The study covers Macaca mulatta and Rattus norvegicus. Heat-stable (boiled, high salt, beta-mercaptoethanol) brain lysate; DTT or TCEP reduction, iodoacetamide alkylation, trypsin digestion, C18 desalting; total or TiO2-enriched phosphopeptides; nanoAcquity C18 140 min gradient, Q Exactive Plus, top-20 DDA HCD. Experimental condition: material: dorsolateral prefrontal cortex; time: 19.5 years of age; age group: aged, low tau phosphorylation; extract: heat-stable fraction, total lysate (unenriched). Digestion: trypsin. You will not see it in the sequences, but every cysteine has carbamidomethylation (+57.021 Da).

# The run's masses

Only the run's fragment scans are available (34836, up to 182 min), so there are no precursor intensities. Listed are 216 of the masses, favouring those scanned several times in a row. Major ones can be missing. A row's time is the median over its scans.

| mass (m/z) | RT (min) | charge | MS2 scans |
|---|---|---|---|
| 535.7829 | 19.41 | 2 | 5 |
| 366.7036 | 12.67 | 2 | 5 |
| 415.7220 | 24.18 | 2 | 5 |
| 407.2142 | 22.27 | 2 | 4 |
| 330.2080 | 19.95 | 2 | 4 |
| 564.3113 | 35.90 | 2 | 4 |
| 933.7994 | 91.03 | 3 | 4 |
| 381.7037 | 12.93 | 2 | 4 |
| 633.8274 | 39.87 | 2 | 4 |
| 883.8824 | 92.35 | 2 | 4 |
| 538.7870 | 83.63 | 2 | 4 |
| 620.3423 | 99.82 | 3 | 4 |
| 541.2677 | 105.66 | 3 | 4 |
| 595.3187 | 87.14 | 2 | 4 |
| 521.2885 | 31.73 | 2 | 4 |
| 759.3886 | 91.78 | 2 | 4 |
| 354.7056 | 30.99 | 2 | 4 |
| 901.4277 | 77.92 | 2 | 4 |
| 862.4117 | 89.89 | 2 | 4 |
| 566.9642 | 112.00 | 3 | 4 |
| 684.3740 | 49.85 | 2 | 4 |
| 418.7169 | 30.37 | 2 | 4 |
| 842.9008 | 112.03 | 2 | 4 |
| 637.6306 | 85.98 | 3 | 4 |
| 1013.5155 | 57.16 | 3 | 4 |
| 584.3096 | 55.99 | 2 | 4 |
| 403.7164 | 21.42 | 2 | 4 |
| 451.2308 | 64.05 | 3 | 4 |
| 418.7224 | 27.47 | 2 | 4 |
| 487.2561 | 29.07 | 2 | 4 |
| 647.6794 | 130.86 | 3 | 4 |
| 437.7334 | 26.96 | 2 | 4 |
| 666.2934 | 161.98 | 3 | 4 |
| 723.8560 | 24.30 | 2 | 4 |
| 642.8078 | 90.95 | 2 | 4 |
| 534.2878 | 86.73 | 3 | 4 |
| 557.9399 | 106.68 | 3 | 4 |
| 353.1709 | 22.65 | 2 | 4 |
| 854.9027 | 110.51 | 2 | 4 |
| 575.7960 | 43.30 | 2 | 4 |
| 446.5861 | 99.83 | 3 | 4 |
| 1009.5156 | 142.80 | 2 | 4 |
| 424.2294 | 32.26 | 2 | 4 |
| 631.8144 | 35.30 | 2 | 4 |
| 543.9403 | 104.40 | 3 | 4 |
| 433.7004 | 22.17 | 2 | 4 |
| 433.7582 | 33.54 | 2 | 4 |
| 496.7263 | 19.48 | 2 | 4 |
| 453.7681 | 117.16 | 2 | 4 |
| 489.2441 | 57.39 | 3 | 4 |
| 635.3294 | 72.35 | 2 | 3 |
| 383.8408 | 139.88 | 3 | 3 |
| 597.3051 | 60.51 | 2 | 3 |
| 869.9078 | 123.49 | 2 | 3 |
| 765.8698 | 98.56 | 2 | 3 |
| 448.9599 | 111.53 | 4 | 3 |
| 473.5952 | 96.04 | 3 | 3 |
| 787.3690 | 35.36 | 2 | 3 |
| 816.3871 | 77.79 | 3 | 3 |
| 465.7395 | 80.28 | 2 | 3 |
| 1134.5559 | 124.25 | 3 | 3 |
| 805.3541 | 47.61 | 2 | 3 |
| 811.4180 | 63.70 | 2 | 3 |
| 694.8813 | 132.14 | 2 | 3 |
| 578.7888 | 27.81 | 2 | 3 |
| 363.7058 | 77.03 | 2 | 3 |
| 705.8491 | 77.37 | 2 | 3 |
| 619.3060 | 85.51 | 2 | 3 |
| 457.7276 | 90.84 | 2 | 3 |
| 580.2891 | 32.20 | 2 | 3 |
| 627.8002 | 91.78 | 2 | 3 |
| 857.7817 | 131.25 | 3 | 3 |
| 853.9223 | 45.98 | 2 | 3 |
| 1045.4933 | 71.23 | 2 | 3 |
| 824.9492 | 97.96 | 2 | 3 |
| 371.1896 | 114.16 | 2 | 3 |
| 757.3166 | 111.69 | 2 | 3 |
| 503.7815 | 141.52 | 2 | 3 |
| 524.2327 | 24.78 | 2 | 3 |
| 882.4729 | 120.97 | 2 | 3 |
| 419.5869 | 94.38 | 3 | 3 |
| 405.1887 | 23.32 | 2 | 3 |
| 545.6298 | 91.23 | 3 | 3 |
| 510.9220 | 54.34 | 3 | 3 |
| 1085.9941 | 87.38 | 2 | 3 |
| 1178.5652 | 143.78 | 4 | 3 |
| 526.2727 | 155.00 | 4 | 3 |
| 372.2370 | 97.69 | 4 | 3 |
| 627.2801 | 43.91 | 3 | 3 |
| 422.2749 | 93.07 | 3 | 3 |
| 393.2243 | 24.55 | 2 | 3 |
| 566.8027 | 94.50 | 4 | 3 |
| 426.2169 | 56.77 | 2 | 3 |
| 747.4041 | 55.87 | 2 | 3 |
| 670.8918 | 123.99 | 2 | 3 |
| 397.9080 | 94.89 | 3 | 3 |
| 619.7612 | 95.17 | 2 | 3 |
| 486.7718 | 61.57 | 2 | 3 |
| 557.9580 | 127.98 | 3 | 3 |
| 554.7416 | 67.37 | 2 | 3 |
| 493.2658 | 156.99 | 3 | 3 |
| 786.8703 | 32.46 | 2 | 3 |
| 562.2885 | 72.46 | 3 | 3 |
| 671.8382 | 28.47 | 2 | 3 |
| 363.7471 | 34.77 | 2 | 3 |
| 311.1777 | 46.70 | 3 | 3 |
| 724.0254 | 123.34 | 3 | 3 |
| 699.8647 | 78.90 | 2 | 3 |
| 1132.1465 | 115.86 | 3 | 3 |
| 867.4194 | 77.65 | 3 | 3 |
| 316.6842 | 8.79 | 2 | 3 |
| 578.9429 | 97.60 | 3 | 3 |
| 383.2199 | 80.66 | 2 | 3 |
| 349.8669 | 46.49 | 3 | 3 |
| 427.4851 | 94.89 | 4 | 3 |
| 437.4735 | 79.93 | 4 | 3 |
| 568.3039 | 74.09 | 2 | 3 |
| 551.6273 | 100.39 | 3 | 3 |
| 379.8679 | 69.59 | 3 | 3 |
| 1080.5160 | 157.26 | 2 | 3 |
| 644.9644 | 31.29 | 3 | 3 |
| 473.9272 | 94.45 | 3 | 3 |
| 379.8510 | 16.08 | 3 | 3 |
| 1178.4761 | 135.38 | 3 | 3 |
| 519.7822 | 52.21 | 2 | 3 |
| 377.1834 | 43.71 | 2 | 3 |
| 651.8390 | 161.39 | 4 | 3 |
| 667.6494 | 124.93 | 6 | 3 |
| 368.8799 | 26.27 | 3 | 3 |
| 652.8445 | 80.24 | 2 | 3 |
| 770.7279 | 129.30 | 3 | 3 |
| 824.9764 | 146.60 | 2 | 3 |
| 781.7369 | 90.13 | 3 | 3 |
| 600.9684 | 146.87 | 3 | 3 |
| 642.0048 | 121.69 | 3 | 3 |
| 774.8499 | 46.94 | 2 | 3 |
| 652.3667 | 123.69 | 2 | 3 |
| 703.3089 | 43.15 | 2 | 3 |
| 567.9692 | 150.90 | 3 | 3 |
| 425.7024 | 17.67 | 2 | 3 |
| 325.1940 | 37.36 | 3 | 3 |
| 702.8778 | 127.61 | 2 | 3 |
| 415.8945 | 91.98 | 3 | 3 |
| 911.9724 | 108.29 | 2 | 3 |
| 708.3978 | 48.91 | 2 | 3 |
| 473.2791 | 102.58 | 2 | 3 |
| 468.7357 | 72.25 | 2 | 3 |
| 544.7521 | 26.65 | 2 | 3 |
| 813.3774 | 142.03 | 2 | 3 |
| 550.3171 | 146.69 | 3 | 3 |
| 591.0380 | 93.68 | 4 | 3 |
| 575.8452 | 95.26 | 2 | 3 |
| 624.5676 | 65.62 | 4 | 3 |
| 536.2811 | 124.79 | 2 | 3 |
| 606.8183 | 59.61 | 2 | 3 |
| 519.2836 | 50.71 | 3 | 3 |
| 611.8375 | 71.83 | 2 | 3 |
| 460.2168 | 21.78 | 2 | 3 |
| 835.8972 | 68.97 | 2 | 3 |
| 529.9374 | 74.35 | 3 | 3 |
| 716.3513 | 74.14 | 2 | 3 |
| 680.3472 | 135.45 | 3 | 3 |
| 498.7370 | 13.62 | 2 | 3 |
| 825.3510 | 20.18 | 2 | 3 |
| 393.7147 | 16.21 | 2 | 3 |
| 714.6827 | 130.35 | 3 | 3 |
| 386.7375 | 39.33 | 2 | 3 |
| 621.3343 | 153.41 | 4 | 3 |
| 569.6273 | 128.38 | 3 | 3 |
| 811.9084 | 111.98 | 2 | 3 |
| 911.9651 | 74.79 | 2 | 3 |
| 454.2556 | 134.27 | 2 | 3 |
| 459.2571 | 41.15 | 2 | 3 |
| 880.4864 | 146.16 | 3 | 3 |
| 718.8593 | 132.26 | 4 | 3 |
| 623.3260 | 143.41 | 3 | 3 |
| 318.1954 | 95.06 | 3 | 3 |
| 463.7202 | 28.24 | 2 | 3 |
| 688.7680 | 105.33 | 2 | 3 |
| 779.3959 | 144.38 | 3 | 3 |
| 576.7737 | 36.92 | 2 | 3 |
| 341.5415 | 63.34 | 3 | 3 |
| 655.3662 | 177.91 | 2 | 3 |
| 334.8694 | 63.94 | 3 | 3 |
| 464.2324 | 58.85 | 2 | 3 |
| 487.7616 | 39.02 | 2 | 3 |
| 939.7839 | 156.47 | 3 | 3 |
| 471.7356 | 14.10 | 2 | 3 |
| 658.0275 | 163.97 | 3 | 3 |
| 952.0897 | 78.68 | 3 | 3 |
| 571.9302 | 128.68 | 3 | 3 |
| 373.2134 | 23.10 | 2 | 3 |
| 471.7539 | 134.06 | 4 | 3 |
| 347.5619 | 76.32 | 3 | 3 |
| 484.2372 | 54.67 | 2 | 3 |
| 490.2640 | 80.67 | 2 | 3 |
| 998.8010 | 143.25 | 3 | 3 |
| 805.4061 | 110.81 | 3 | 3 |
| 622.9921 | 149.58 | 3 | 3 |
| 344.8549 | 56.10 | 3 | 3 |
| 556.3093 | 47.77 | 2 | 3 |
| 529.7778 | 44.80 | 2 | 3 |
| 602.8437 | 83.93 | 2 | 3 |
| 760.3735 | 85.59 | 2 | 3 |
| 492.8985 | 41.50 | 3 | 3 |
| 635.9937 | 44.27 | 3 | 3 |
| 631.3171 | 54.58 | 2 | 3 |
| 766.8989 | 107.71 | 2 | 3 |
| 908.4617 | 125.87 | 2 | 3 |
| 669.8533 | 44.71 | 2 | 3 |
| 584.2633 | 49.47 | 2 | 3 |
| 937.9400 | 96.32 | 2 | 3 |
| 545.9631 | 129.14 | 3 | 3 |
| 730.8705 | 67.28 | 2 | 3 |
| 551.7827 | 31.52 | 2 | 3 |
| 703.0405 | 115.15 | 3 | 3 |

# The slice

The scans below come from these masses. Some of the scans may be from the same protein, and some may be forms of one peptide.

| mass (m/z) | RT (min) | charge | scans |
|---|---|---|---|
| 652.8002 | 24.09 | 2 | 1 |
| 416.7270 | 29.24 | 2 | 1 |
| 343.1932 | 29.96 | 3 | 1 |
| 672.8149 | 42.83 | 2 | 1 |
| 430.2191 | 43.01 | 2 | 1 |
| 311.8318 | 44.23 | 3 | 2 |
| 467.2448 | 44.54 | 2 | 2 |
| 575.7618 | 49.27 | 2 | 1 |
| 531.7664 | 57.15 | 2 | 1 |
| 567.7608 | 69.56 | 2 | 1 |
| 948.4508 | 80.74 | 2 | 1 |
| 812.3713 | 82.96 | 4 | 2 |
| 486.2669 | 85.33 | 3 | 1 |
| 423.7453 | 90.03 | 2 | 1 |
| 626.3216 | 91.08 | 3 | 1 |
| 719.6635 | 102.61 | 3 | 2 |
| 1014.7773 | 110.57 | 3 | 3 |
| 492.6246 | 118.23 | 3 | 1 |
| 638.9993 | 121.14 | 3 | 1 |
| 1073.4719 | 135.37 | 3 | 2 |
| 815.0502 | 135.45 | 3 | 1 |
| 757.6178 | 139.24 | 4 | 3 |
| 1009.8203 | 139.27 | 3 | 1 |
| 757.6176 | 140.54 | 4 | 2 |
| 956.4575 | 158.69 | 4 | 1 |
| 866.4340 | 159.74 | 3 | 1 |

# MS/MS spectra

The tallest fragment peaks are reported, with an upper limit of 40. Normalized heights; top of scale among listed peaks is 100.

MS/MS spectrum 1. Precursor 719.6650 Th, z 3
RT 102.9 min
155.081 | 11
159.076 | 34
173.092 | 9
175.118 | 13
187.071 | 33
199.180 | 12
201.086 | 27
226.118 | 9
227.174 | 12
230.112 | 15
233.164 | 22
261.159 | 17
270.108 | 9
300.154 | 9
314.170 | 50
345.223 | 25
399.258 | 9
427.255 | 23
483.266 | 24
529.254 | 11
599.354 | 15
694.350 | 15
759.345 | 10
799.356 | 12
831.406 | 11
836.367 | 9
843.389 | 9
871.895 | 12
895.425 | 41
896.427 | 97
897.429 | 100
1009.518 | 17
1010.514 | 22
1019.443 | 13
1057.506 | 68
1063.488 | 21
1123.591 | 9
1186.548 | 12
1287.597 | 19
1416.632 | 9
Fragment assignments: 175.12 = y1 +R; 345.22 = y3 +GL; 694.35 = y6 +SFD; 831.41 = y7 +H; 1057.51 = y9 +PE; 529.25 = y9++; 1186.55 = y10 +E; 1287.60 = y11 +T; 1416.63 = y12 +E; 759.35 = y13++ +T; 843.39 = y15++ +PA; 871.90 = y16++ +G; 187.07 = b2 +DA; 300.15 = b3 +L; 159.08 = a2; 226.12 = GPA internal; 270.11 = DGP internal
Likeliest peptide: DALDGPATETEPEHSFDGLR - 99%

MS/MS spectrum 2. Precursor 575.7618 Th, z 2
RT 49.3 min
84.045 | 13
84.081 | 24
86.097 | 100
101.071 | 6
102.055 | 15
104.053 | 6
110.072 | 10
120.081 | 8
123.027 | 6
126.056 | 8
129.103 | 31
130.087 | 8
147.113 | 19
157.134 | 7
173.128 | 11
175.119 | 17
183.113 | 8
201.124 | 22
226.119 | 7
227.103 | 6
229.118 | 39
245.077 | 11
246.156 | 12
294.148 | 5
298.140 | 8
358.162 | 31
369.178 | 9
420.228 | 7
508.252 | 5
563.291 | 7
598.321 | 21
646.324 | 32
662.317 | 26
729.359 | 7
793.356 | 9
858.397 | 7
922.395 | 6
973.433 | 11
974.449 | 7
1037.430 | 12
Fragment assignments: 147.11 = y1 +K; 420.23 = y4 +AAM; 646.32 = y6 +PE; 793.36 = y7 +M[Oxidation]; 922.40 = y8 +E; 1037.43 = y9 +D; 229.12 = b2 +ID; 358.16 = b3 +E; 129.10 = y1-H2O; 130.09 = y1-NH3; 729.36 = y7-CH4SO; 973.43 = y9-CH4SO; 201.12 = a2; 227.10 = PE internal; 245.08 = DE internal; 298.14 = PEA internal; 369.18 = PEAA internal; 84.05 = imm. E-H2O; 84.08 = imm. K-NH3; 86.10 = imm. L/I; 102.06 = imm. E; 104.05 = imm. M
Likeliest peptide: IDEM[Oxidation]PEAAMK - 50% or IDEMPEAAM[Oxidation]K - 45%
Positional isomers that this scan does not fully resolve.

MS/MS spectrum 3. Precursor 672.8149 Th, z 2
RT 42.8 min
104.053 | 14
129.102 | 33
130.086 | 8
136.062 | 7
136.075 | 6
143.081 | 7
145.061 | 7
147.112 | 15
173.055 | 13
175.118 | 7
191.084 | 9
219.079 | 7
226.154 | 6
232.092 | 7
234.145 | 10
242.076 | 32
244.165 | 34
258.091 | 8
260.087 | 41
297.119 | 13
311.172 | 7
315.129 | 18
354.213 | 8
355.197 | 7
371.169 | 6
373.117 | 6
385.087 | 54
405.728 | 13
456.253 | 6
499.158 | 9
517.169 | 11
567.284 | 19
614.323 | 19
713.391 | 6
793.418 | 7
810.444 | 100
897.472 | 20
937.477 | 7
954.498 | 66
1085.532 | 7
Fragment assignments: 147.11 = y1 +K; 244.17 = y2 +P; 614.32 = y5 +NQQ; 713.39 = y6 +V; 810.44 = y7 +P; 405.73 = y7++; 897.47 = y8 +S; 954.50 = y9 +G; 1085.53 = y10 +M; 173.06 = b2 +N[Deamidated]G; 260.09 = b3 +S; 129.10 = y1-H2O; 130.09 = y1-NH3; 226.15 = y2-H2O; 354.21 = y3-H2O; 355.20 = y3-NH3; 793.42 = y7-NH3; 937.48 = y9-NH3; 242.08 = b3-H2O; 373.12 = b4-H2O; 517.17 = b6-H2O; 145.06 = a2; 232.09 = a3; 191.08 = SM-CO internal; 219.08 = SM internal; 311.17 = PVN internal; 371.17 = NQQ internal; 567.28 = PVNQQ internal; 104.05 = imm. M
Likeliest peptide: N[Deamidated]GSMGSPVNQQPK - 98%

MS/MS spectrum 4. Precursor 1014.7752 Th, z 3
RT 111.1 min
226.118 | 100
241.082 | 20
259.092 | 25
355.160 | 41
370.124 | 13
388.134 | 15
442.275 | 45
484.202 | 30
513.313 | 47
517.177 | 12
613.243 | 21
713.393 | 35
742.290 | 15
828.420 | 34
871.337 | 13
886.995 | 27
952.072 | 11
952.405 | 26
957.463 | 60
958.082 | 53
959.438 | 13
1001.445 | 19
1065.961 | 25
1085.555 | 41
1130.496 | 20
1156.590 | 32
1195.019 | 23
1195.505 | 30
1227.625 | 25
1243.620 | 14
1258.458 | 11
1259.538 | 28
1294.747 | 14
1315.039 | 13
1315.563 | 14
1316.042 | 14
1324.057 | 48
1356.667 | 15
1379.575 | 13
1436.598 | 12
Fragment assignments: 442.28 = y4; 513.31 = y5 +A; 713.39 = y7 +AE; 828.42 = y8 +D; 957.46 = y9 +E; 1085.56 = y10 +K; 1156.59 = y11 +A; 1227.63 = y12 +A; 1356.67 = y13 +E; 1001.45 = y18++; 1065.96 = y19++ +E; 1130.50 = y20++ +E; 1195.02 = y21++ +E; 1259.54 = y22++ +E; 1324.06 = y23++ +E; 1436.60 = y25++ +PQ; 1315.04 = y23-H2O++; 1315.56 = y23-NH3++; 1379.58 = y24-NH3++; 226.12 = PQ internal; 241.08 = EE-H2O internal; 259.09 = EE internal; 355.16 = PQE internal; 370.12 = EEE-H2O internal; 388.13 = EEE internal; 484.20 = PQEE internal; 517.18 = EEEE internal; 613.24 = PQEEE internal; 742.29 = PQEEEE internal
Likeliest peptide: GLPQEEEEEEEEEEEAAKEDAEAPGIR - 99%

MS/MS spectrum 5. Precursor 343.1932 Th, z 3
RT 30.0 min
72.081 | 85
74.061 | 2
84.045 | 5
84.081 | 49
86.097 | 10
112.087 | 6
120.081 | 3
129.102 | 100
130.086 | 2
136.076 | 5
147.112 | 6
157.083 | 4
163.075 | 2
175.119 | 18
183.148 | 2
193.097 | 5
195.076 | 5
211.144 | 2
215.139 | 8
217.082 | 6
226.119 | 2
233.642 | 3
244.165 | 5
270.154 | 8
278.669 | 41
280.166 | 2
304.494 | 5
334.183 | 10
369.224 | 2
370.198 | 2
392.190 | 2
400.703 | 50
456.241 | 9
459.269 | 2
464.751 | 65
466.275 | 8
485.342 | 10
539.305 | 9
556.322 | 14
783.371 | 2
Fragment assignments: -
Likeliest peptide: not identified

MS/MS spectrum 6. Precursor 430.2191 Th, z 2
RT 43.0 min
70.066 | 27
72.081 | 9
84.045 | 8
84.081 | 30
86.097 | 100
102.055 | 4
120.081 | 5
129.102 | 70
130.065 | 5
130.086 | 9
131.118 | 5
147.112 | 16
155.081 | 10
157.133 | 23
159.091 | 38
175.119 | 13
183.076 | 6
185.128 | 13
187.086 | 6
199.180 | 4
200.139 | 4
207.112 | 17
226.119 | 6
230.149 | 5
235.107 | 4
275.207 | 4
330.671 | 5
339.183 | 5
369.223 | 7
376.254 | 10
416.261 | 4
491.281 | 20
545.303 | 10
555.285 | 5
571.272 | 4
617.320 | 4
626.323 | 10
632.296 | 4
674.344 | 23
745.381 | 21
Fragment assignments: 147.11 = y1 +K; 275.21 = y2 +K; 376.25 = y3 +T; 491.28 = y4 +D; 339.18 = y5++ +W; 183.08 = b2 +[Gln->pyro-Glu]-QA; 129.10 = y1-H2O; 130.09 = y1-NH3; 330.67 = y5-NH3++; 84.05 = a1; 155.08 = a2; 84.08 = imm. K-NH3; 159.09 = imm. W
Likeliest peptide: [Gln->pyro-Glu]-QAWDTKK - 99%

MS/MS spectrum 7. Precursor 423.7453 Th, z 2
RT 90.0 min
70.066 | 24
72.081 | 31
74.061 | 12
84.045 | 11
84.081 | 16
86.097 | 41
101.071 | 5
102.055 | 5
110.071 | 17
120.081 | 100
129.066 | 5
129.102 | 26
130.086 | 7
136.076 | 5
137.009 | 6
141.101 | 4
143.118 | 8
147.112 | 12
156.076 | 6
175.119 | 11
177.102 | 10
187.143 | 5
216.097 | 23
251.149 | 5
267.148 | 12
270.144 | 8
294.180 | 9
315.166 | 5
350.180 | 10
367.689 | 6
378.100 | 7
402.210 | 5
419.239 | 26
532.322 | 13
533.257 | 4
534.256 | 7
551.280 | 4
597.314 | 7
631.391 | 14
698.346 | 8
Fragment assignments: 175.12 = y1 +R; 419.24 = y3 +PF; 532.32 = y4 +L; 631.39 = y5 +V; 216.10 = b2 +TN; 315.17 = b3 +V; 402.21 = y3-NH3; 74.06 = a1; 70.07 = imm. P; 72.08 = imm. V; 86.10 = imm. L/I; 120.08 = imm. F
Likeliest peptide: TNVLPFR - 98%

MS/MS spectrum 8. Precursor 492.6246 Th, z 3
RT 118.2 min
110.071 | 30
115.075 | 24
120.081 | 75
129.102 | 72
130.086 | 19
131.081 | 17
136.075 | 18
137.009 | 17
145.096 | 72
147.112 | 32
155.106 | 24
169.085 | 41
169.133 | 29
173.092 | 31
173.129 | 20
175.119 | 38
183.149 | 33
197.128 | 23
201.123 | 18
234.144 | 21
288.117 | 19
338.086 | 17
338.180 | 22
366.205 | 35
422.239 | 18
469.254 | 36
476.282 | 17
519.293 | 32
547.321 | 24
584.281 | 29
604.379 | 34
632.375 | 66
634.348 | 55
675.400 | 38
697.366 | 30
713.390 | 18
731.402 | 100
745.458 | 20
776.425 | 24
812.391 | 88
Fragment assignments: 175.12 = y1 +R; 476.28 = y4 +SLT; 547.32 = y5 +A; 634.35 = y6 +S; 731.40 = y7 +P; 366.21 = y7++; 422.24 = b5; 519.29 = b6 +P; 632.38 = b7 +L; 745.46 = b8 +L; 713.39 = y7-H2O; 183.15 = a2; 604.38 = a7
Likeliest peptide: LPPGGPLLPSASLTR - 99%

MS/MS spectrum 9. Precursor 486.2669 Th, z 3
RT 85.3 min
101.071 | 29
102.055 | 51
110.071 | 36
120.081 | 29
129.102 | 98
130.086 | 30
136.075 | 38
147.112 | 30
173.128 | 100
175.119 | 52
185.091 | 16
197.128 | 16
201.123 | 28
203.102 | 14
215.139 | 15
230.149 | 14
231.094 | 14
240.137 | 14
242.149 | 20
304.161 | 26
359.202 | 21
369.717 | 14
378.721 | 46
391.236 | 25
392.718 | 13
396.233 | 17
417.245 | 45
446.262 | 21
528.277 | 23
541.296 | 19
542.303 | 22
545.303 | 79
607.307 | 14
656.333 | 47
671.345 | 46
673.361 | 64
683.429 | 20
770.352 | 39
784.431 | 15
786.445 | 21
Fragment assignments: 175.12 = y1 +R; 304.16 = y2 +E; 417.25 = y3 +L; 545.30 = y4 +Q; 673.36 = y5 +Q; 786.45 = y6 +L; 542.30 = b4; 671.35 = b5 +E; 784.43 = b6 +L; 392.72 = b6++; 528.28 = y4-NH3; 656.33 = y5-NH3; 396.23 = b3-NH3; 101.07 = imm. Q; 102.06 = imm. E
Likeliest peptide: RKQEELQQLER - 99%

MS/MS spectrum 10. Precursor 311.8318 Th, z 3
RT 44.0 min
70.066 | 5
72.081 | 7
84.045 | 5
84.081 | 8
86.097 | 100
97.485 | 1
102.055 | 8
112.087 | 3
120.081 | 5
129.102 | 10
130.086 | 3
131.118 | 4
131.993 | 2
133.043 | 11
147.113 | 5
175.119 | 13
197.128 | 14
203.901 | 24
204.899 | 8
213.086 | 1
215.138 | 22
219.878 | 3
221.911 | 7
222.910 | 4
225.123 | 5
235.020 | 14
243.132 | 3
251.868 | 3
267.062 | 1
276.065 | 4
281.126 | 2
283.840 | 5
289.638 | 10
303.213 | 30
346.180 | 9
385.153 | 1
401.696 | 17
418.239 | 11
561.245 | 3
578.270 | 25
Fragment assignments: 175.12 = y1 +R; 303.21 = y2 +K; 418.24 = y3 +D; 578.27 = y4 +C; 289.64 = y4++; 346.18 = y5++ +L; 243.13 = b2 +LE; 561.25 = y4-NH3; 281.13 = y4-NH3++; 401.70 = y6-H2O++; 225.12 = b2-H2O; 215.14 = a2; 276.07 = CD internal; 84.05 = imm. E-H2O; 84.08 = imm. K-NH3; 86.10 = imm. L/I; 102.06 = imm. E; 112.09 = imm. R-NH3; 133.04 = imm. C(cam)
Likeliest peptide: LELCDKR - 99%

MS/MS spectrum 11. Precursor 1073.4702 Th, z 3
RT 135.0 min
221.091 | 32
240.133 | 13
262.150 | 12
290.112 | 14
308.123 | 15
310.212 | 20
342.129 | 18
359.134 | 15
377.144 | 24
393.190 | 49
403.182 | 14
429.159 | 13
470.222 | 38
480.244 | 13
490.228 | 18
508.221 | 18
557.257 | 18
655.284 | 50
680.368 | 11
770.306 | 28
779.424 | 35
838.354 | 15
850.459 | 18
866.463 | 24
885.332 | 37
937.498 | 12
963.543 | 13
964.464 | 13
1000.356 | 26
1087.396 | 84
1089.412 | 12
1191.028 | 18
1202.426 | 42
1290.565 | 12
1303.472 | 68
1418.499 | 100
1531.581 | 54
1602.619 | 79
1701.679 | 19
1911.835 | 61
Fragment assignments: 262.15 = y2 +SR; 393.19 = y3 +M; 508.22 = y4 +D; 655.28 = y5 +F; 770.31 = y6 +D; 885.33 = y7 +D; 1000.36 = y8 +D; 1087.40 = y9 +S; 1202.43 = y10 +D; 1303.47 = y11 +T; 1418.50 = y12 +D; 1531.58 = y13 +L; 1602.62 = y14 +A; 1701.68 = y15 +V; 1911.84 = y17 +PL; 1191.03 = y21++; 221.09 = b2 +GY; 308.12 = b3 +S; 838.35 = b8; 290.11 = b3-H2O; 377.14 = b4-H2O; 490.23 = b5-H2O; 310.21 = PLV internal; 342.13 = PDE internal; 403.18 = SSLD internal; 429.16 = SPDE internal; 470.22 = PDEK internal
Likeliest peptide: GYSSLDQSPDEKPLVALDTDSDDDFDMSR - 99%

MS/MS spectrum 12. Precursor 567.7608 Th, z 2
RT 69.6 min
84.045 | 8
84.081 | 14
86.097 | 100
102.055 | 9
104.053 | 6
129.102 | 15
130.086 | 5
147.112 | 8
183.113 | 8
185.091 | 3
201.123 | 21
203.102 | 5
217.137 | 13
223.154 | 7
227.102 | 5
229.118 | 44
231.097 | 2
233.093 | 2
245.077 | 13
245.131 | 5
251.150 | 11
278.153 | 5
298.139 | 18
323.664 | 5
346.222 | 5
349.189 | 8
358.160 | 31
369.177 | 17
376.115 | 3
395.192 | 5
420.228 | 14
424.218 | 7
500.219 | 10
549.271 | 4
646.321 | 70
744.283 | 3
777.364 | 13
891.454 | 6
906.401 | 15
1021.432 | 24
Fragment assignments: 147.11 = y1 +K; 278.15 = y2 +M; 349.19 = y3 +A; 420.23 = y4 +A; 549.27 = y5 +E; 646.32 = y6 +P; 323.66 = y6++; 777.36 = y7 +M; 906.40 = y8 +E; 1021.43 = y9 +D; 229.12 = b2 +ID; 358.16 = b3 +E; 129.10 = y1-H2O; 130.09 = y1-NH3; 201.12 = a2; 227.10 = PE internal; 245.08 = DE internal; 298.14 = PEA internal; 369.18 = PEAA internal; 376.12 = DEM internal; 500.22 = PEAAM internal; 84.05 = imm. E-H2O; 84.08 = imm. K-NH3; 86.10 = imm. L/I; 102.06 = imm. E; 104.05 = imm. M
Likeliest peptide: IDEMPEAAMK - 99%

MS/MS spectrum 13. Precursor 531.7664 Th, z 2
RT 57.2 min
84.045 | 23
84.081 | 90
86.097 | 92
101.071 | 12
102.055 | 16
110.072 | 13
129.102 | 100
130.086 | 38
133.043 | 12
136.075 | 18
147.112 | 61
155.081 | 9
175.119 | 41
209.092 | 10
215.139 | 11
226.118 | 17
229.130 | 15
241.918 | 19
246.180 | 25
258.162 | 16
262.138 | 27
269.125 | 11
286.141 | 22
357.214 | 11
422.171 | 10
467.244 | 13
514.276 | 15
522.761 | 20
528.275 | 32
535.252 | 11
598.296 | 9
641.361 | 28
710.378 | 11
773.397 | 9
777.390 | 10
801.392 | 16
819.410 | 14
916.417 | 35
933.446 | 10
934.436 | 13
Fragment assignments: 147.11 = y1 +K; 262.14 = y2 +D; 422.17 = y3 +C; 535.25 = y4 +L; 777.39 = y6 +LE; 467.24 = y7++ +R; 528.28 = b4; 641.36 = b5 +L; 801.39 = b6 +C; 916.42 = b7 +D; 129.10 = y1-H2O; 130.09 = y1-NH3; 269.13 = b2-NH3; 102.06 = a1; 773.40 = a6; 522.76 = precursor-H2O++; 84.05 = imm. E-H2O; 84.08 = imm. K-NH3; 86.10 = imm. L/I; 133.04 = imm. C(cam)
Likeliest peptide: ERLELCDK - 99%

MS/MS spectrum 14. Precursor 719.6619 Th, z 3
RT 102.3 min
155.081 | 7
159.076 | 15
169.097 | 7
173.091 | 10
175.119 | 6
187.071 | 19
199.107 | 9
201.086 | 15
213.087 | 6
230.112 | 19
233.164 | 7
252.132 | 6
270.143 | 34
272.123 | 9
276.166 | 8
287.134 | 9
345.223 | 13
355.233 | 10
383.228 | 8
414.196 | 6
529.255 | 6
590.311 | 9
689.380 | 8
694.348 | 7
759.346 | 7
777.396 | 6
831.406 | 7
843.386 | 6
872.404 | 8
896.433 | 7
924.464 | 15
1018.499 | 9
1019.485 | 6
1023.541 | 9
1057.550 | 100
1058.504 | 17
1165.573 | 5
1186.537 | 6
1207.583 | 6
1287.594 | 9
Same precursor as scan 1. Recurring here: scan 1's y3, y6, y7, y9++, y10, y11, y13++ and y15++.
Fragment assignments: 175.12 = y1 +R; 345.22 = y3 +GL; 694.35 = y6 +SFD; 831.41 = y7 +H; 529.26 = y9++ +PE; 1186.54 = y10 +E; 1287.59 = y11 +T; 759.35 = y13++ +TE; 843.39 = y15++ +PA; 187.07 = b2 +DA; 159.08 = a2; 252.13 = PAT-H2O internal; 270.14 = PAT internal
Likeliest peptide: DALDGPATETEPEHSFDGLR - 99%

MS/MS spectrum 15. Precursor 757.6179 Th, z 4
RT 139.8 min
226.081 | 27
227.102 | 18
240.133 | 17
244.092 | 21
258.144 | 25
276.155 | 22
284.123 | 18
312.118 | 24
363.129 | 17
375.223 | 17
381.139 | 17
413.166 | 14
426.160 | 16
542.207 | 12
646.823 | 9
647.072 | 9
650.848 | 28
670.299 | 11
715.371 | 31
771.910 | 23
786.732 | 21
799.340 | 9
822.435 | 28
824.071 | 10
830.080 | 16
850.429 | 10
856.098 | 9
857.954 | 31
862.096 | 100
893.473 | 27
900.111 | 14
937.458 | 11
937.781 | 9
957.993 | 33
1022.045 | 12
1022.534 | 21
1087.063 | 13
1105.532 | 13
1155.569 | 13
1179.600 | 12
Fragment assignments: 276.16 = y2 +EK; 375.22 = y3 +V; 650.85 = y11++; 715.37 = y12++ +E; 771.91 = y13++ +L; 822.44 = y14++ +T; 857.95 = y15++ +A; 893.47 = y16++ +A; 957.99 = y17++ +E; 1022.05 = y18++ +K; 1179.60 = y21++ +GEE; 786.73 = y21+++; 862.10 = y23+++ +PE; 900.11 = y24+++ +N; 258.14 = y2-H2O; 312.12 = b3-H2O; 426.16 = b4-H2O; 226.08 = EN-H2O internal; 227.10 = PE internal; 244.09 = EN internal; 284.12 = PEG internal; 413.17 = PEGE internal; 542.21 = PEGEE internal; 670.30 = PEGEEK internal
Likeliest peptide: EAENPEGEEKEAATLEGERPLLMEVEK - 99%

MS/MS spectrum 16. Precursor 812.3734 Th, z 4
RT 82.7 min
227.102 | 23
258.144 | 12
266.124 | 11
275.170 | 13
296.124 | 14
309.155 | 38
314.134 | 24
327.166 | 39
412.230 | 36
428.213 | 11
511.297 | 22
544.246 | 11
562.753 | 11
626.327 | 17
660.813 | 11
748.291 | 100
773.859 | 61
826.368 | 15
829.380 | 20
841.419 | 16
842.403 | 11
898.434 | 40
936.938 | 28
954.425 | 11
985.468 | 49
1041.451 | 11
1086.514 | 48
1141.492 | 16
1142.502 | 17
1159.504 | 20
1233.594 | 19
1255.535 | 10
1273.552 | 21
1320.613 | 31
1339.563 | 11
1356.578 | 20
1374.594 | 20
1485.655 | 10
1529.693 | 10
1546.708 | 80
Fragment assignments: 275.17 = y2 +QK; 412.23 = y3 +H; 511.30 = y4 +V; 626.33 = y5 +D; 841.42 = y7 +SQ; 898.43 = y8 +G; 985.47 = y9 +S; 1086.51 = y10 +T; 1233.59 = y11 +F; 1320.61 = y12 +S; 660.81 = y12++; 1546.71 = y14 +PE; 773.86 = y14++; 936.94 = y17++ +PTQ; 826.37 = b8; 954.43 = b9 +Q; 1041.45 = b10 +S; 1142.50 = b11 +T; 1273.55 = b12 +M; 1374.59 = b13 +T; 258.14 = y2-NH3; 1529.69 = y14-NH3; 829.38 = y15-NH3++; 562.75 = b11-H2O++; 1255.54 = b12-H2O; 1356.58 = b13-H2O; 227.10 = PE internal; 266.12 = HQ internal; 296.12 = PES-H2O internal; 309.16 = PTQ-H2O internal; 314.13 = PES internal; 327.17 = PTQ internal; 428.21 = TPTQ internal
Likeliest peptide: TNSDSALHQSTMTPTQPESFTSGSQDVHQK - 99%

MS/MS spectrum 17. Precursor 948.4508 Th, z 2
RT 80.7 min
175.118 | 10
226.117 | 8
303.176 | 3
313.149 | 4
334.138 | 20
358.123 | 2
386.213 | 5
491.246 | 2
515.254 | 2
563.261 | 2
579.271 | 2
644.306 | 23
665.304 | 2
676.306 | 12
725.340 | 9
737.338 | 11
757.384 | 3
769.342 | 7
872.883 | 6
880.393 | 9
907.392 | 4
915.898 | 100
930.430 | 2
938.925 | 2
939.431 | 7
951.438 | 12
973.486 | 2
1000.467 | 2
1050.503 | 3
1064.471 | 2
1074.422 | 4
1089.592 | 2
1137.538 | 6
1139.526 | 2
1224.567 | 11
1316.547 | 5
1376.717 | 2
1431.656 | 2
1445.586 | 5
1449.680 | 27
Fragment assignments: 491.25 = y5; 665.30 = y7 +SS; 880.39 = y9 +SQ; 951.44 = y10 +A; 1050.50 = y11 +V; 1137.54 = y12 +S; 1224.57 = y13 +S; 1449.68 = y15 +PQ; 725.34 = y15++; 334.14 = b3 +ADF; 1431.66 = y15-H2O; 939.43 = precursor-H2O++; 313.15 = PQS internal
Likeliest peptide: ADFLPQSSVASQSSSAEGK - 99%

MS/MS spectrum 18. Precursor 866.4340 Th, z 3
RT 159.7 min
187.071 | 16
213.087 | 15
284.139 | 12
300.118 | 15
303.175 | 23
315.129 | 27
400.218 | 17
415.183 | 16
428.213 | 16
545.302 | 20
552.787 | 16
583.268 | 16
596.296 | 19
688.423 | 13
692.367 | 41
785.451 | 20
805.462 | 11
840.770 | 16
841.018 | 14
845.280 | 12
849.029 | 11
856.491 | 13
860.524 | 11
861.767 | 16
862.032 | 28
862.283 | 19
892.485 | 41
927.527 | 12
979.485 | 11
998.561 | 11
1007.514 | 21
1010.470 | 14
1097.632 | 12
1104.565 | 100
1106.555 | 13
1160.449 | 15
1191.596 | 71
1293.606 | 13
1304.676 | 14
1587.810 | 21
Fragment assignments: 303.18 = y2 +QR; 545.30 = y4 +LE; 692.37 = y5 +F; 805.46 = y6 +L; 892.49 = y7 +S; 1007.51 = y8 +D; 1104.57 = y9 +P; 552.79 = y9++; 1191.60 = y10 +S; 1304.68 = y11 +L; 1587.81 = y13 +PW; 315.13 = b4; 428.21 = b5 +I; 596.30 = b7 +PA; 1010.47 = b11; 1293.61 = b13 +PW; 400.22 = a5; 187.07 = GE internal; 213.09 = PD internal; 284.14 = PW internal; 300.12 = SPD internal; 415.18 = PSET internal; 583.27 = PAPSET internal
Likeliest peptide: GAGEIPAPSETPWLSPDSLFLEQR - 99%

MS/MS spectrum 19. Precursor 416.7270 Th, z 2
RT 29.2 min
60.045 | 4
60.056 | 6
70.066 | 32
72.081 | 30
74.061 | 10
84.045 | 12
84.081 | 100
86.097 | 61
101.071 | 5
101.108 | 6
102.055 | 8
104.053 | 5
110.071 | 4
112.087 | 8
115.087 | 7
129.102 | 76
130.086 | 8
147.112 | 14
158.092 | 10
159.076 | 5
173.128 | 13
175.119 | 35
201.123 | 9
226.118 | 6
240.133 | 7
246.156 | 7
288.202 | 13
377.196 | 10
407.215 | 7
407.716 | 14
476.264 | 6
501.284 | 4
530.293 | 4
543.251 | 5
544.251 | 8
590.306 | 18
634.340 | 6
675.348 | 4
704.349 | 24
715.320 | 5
Fragment assignments: 175.12 = y1 +R; 246.16 = y2 +A; 377.20 = y3 +M; 476.26 = y4 +V; 590.31 = y5 +N; 704.35 = y6 +N; 158.09 = y1-NH3; 226.12 = b2-NH3; 101.11 = a1; 407.72 = precursor-H2O++; 72.08 = imm. V; 84.08 = imm. K-NH3; 104.05 = imm. M; 112.09 = imm. R-NH3
Likeliest peptide: KNNVMAR - 99%

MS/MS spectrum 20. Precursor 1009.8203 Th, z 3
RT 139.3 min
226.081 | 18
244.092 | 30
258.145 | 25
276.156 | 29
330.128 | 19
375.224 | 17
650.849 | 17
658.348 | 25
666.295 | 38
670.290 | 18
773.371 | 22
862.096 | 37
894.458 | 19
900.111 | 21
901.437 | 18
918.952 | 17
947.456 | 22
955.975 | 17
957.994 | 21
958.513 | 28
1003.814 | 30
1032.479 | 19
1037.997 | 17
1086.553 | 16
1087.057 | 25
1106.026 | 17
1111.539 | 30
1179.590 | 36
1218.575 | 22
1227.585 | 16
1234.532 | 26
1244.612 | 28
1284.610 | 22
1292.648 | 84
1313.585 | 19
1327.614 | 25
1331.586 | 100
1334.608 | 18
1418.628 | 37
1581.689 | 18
The same neutral mass as scan 15, in a different charge state and at about the same time. Recurring here: that scan's y2, y3, y11++, y17++, y21++ and y24+++.
Fragment assignments: 276.16 = y2 +EK; 375.22 = y3 +V; 958.51 = y8; 650.85 = y11++ +GER; 957.99 = y17++; 1086.55 = y19++ +EK; 1179.59 = y21++ +GE; 1292.65 = y23++ +PE; 900.11 = y24+++ +N; 330.13 = b3 +EAE; 258.15 = y2-H2O; 1581.69 = b15-NH3; 1003.81 = precursor-H2O+++; 1087.06 = y19++ 13C
Likeliest peptide: EAENPEGEEKEAATLEGERPLLMEVEK - 90%
Probably co-isolated: QSPDHPTVGAGVLHITENGPTEVDYSPSDMQDSSLSHK, charge 4, m/z 1008.96; its peaks: 658.35 = y6; 901.44 = y8; 1032.48 = y9; 1234.53 = y11; 1331.59 = y12; 1418.63 = y13

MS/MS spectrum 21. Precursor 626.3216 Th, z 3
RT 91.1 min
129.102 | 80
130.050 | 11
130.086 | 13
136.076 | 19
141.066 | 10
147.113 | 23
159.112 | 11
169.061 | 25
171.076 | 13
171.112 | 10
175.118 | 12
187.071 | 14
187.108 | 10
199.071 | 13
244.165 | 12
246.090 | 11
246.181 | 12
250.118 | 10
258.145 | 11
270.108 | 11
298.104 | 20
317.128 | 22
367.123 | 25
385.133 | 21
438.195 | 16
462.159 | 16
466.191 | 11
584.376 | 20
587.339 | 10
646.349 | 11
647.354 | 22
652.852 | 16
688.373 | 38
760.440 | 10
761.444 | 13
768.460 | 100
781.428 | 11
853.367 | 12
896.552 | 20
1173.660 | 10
Fragment assignments: 147.11 = y1 +K; 246.18 = y2 +V; 244.17 = y4++ +LQ; 584.38 = y5 +P; 768.46 = y7 +PS; 896.55 = y8 +K; 1173.66 = y10 +NY; 587.34 = y10++; 652.85 = y11++ +M; 688.37 = y12++ +A; 781.43 = y14++ +SV; 187.07 = b2 +EG; 129.10 = y1-H2O; 130.09 = y1-NH3; 169.06 = b2-H2O; 298.10 = b3-H2O; 385.13 = b4-H2O; 159.11 = SV-CO internal; 171.11 = VA internal; 187.11 = SV internal; 246.09 = MN internal; 258.15 = SVA internal; 317.13 = AMN internal; 136.08 = imm. Y
Likeliest peptide: EGESVAMNYKPSPLQVK - 99%

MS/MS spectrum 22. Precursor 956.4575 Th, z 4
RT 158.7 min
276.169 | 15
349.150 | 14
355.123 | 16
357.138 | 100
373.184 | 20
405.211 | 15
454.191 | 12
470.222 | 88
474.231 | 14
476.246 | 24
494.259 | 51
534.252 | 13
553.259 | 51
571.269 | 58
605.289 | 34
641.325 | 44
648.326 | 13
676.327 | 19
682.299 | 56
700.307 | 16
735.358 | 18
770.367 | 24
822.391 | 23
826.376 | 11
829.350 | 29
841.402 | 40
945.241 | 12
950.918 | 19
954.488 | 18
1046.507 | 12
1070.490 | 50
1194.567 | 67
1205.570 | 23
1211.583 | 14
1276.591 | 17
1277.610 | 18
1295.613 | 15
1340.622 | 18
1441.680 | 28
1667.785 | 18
Fragment assignments: 648.33 = y6; 735.36 = y7 +S; 822.39 = y8 +S; 1194.57 = y11 +PFQ; 1295.61 = y12 +T; 1667.79 = y15 +PFQ; 349.15 = b3 +GQY; 1277.61 = y12-H2O; 1276.59 = y24-H2O++
Likeliest peptide: GQYYGGSLPNVNQIGSGTMDLPFQTPFQSSGLDTSR with an M+3 precursor - 55%

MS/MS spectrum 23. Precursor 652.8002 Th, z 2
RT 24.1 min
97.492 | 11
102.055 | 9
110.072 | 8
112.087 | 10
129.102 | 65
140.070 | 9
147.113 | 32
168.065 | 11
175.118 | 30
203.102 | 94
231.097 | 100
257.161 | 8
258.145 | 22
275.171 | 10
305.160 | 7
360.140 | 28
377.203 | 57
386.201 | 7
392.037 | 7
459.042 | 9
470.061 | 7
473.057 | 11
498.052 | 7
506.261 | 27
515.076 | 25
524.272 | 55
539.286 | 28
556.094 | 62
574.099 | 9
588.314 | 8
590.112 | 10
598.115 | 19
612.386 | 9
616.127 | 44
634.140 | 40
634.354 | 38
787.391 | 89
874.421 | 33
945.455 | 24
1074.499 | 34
Fragment assignments: 147.11 = y1 +K; 275.17 = y2 +Q; 787.39 = y7; 874.42 = y8 +S; 945.46 = y9 +A; 1074.50 = y10 +E; 231.10 = b2 +TE; 360.14 = b3 +E; 129.10 = y1-H2O; 257.16 = y2-H2O; 258.15 = y2-NH3; 386.20 = y3-H2O; 203.10 = a2; 102.06 = imm. E
Likeliest peptide: TEEASPANTEQK - 99%

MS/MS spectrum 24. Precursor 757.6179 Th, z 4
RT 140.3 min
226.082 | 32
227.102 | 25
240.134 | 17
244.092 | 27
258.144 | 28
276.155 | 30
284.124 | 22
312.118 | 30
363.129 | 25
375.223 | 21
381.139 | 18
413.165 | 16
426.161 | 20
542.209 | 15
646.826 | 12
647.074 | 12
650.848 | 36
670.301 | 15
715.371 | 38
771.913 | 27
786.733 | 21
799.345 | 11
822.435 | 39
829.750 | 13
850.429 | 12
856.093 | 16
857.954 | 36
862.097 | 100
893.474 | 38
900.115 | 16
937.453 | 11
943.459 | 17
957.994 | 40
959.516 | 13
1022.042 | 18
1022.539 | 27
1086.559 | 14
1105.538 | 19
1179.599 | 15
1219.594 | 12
Same precursor as scan 15. The peaks in common include that scan's y15++, y16++, y17++, y18++, y21++, y21+++, y23+++ and y24+++.
Fragment assignments: 276.16 = y2 +EK; 375.22 = y3 +V; 650.85 = y11++; 715.37 = y12++ +E; 771.91 = y13++ +L; 822.44 = y14++ +T; 857.95 = y15++ +A; 893.47 = y16++ +A; 957.99 = y17++ +E; 1022.04 = y18++ +K; 1086.56 = y19++ +E; 1179.60 = y21++ +GE; 786.73 = y21+++; 829.75 = y22+++ +E; 862.10 = y23+++ +P; 900.12 = y24+++ +N; 258.14 = y2-H2O; 312.12 = b3-H2O; 426.16 = b4-H2O; 226.08 = EN-H2O internal; 227.10 = PE internal; 244.09 = EN internal; 284.12 = PEG internal; 413.17 = PEGE internal; 542.21 = PEGEE internal; 670.30 = PEGEEK internal; 1022.54 = y18++ 13C
Likeliest peptide: EAENPEGEEKEAATLEGERPLLMEVEK - 99%

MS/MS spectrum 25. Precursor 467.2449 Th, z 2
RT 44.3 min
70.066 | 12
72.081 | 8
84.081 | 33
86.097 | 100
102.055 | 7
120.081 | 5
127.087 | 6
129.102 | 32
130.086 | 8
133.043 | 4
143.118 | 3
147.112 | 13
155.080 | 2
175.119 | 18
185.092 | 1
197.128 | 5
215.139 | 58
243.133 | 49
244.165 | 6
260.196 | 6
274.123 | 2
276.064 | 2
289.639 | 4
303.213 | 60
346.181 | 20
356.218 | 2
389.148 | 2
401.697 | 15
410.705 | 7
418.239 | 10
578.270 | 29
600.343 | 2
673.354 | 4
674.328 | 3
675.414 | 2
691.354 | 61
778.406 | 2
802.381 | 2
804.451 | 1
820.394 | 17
Same neutral mass as scan 10, at another charge and at about the same time. The peaks in common include scan 10's b2, y1, y2, y3, y4, y4++ and y5++.
Fragment assignments: 175.12 = y1 +R; 303.21 = y2 +K; 418.24 = y3 +D; 578.27 = y4 +C; 289.64 = y4++; 691.35 = y5 +L; 346.18 = y5++; 820.39 = y6 +E; 410.71 = y6++; 243.13 = b2 +LE; 356.22 = b3 +L; 674.33 = y5-NH3; 802.38 = y6-H2O; 401.70 = y6-H2O++; 215.14 = a2; 274.12 = LC internal; 276.06 = CD internal; 389.15 = LCD internal; 84.08 = imm. K-NH3; 86.10 = imm. L/I; 102.06 = imm. E; 133.04 = imm. C(cam)
Likeliest peptide: LELCDKR - 99%

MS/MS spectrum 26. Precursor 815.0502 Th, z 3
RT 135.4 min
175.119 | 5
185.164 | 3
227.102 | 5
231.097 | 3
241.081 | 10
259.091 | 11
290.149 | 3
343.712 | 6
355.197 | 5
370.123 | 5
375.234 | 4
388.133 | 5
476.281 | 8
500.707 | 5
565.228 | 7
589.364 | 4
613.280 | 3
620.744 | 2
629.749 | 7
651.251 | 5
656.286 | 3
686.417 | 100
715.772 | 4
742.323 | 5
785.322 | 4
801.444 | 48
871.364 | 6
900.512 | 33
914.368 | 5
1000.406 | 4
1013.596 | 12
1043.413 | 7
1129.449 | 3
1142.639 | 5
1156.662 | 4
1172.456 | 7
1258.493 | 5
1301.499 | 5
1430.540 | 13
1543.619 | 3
Fragment assignments: 175.12 = y1 +R; 375.23 = y3 +TV; 476.28 = y4 +T; 589.36 = y5 +L; 686.42 = y6 +P; 343.71 = y6++; 801.44 = y7 +D; 900.51 = y8 +V; 1013.60 = y9 +L; 1142.64 = y10 +E; 656.29 = b6; 785.32 = b7 +E; 914.37 = b8 +E; 1043.41 = b9 +E; 1172.46 = b10 +E; 1301.50 = b11 +E; 651.25 = b11++; 1430.54 = b12 +E; 715.77 = b12++; 1543.62 = b13 +L; 227.10 = PE internal; 231.10 = EE-CO internal; 241.08 = EE-H2O internal; 259.09 = EE internal; 355.20 = PEK internal; 370.12 = EEE-H2O internal; 388.13 = EEE internal; 613.28 = PEKEE internal; 742.32 = PEKEEE internal
Likeliest peptide: GDPEKEEEEEEELVDPLTTVR - 99%

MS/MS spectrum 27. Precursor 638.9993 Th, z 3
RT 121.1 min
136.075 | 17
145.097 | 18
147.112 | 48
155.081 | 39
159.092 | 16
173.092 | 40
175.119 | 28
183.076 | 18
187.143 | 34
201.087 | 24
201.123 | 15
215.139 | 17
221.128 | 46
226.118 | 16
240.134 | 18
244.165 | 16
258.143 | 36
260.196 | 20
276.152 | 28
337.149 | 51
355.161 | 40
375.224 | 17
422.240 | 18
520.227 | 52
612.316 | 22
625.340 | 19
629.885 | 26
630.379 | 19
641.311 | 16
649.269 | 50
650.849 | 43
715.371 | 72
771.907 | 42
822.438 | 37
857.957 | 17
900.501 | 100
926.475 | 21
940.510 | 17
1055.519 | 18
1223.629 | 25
Relative to scan 20, the neutral mass is about 1112.46 Da lighter. The peaks in common include that scan's y2, y3 and y11++.
Fragment assignments: 147.11 = y1 +K; 276.15 = y2 +E; 375.22 = y3 +V; 650.85 = y11++; 715.37 = y12++ +E; 771.91 = y13++ +L; 822.44 = y14++ +T; 857.96 = y15++ +A; 201.09 = b2 +EA; 258.14 = y2-H2O; 422.24 = y7-H2O++; 940.51 = y8-H2O; 183.08 = b2-H2O; 355.16 = b4-H2O; 173.09 = a2; 187.14 = TL-CO internal; 215.14 = TL internal
Likeliest peptide: EAATLEGERPLLMEVEK - 99%

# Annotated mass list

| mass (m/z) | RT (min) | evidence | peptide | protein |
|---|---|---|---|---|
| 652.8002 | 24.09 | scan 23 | TEEASPANTEQK | ZSCAN18 |
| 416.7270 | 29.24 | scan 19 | KNNVMAR | FAM219A |
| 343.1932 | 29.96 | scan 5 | unlabelled | - |
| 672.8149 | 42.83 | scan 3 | N[Deamidated]GSMGSPVNQQPK | FAM219A |
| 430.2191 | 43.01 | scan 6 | [Gln->pyro-Glu]-QAWDTKK | CRTC1 |
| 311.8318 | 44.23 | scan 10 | LELCDKR | Cytochrome b-c1 complex subunit 6 (G7MGR1) |
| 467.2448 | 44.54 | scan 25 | LELCDKR | Cytochrome b-c1 complex subunit 6 (G7MGR1) |
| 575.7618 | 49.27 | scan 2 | IDEM[Oxidation]PEAAMK (site uncertain) | HDGF |
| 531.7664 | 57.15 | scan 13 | ERLELCDK | Cytochrome b-c1 complex subunit 6 (G7MGR1) |
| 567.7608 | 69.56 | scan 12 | IDEMPEAAMK | HDGF |
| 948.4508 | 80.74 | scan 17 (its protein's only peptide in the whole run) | ADFLPQSSVASQSSSAEGK | PJA1 (rests on one peptide) |
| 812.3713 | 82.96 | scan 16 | TNSDSALHQSTMTPTQPESFTSGSQDVHQK | CRTC1 |
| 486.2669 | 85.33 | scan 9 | RKQEELQQLER | PLEC |
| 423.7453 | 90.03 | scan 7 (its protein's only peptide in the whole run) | TNVLPFR | POLR2M (rests on one peptide) |
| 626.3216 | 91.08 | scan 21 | EGESVAMNYKPSPLQVK | FAM219A |
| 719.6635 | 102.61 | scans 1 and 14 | DALDGPATETEPEHSFDGLR | PLEC |
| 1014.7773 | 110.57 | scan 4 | GLPQEEEEEEEEEEEAAKEDAEAPGIR | HDGF |
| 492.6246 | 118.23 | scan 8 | LPPGGPLLPSASLTR | CRTC1 |
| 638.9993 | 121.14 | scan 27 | EAATLEGERPLLMEVEK | HDGF |
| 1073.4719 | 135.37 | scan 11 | GYSSLDQSPDEKPLVALDTDSDDDFDMSR | FAM219A |
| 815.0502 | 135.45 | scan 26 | GDPEKEEEEEEELVDPLTTVR | Cytochrome b-c1 complex subunit 6 (G7MGR1) |
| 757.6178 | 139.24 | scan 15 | EAENPEGEEKEAATLEGERPLLMEVEK | HDGF |
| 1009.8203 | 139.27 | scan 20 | EAENPEGEEKEAATLEGERPLLMEVEK | HDGF |
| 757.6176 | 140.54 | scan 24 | EAENPEGEEKEAATLEGERPLLMEVEK | HDGF |
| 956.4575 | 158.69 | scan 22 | GQYYGGSLPNVNQIGSGTMDLPFQTPFQSSGLDTSR with an M+3 precursor (uncertain) | CRTC1, if the peptide is right |
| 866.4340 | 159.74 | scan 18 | GAGEIPAPSETPWLSPDSLFLEQR | ZSCAN18 |

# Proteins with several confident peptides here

- Scans 1, 9 and 14: 2 peptides of Plectin (PLEC, F7ABN9). These scans cover residues 2883-2893 and 2946-2965 of its 4862 residues.
- Scans 2, 4, 12, 15, 20, 24 and 27: 4 peptides of Heparin binding growth factor (HDGF, H9EWD6). These scans cover residues 30-39, 171-197 and 209-235 of its 240 residues.
- Scans 3, 11, 19 and 21: 4 peptides of Family with sequence similarity 219 member A (FAM219A, F7HCD2). These scans cover residues 36-52, 67-86 and 95-123 of its 185 residues.
- Scans 6, 8 and 16: 3 peptides of CREB-regulated transcription coactivator 1 isoform 1 (CRTC1, I2CTY8). These scans cover residues 149-178, 202-208 and 392-406 of its 634 residues. Scan 22 may belong here too.
- Scans 10, 13, 25 and 26: 3 peptides of Cytochrome b-c1 complex subunit 6 (EGK_00714, G7MGR1). These scans cover residues 14-34 and 48-56 of its 91 residues.
- Scans 18 and 23: 2 peptides of Zinc finger and SCAN domain containing 18 (ZSCAN18, F7B3F1). These scans cover residues 174-197 and 204-215 of its 604 residues.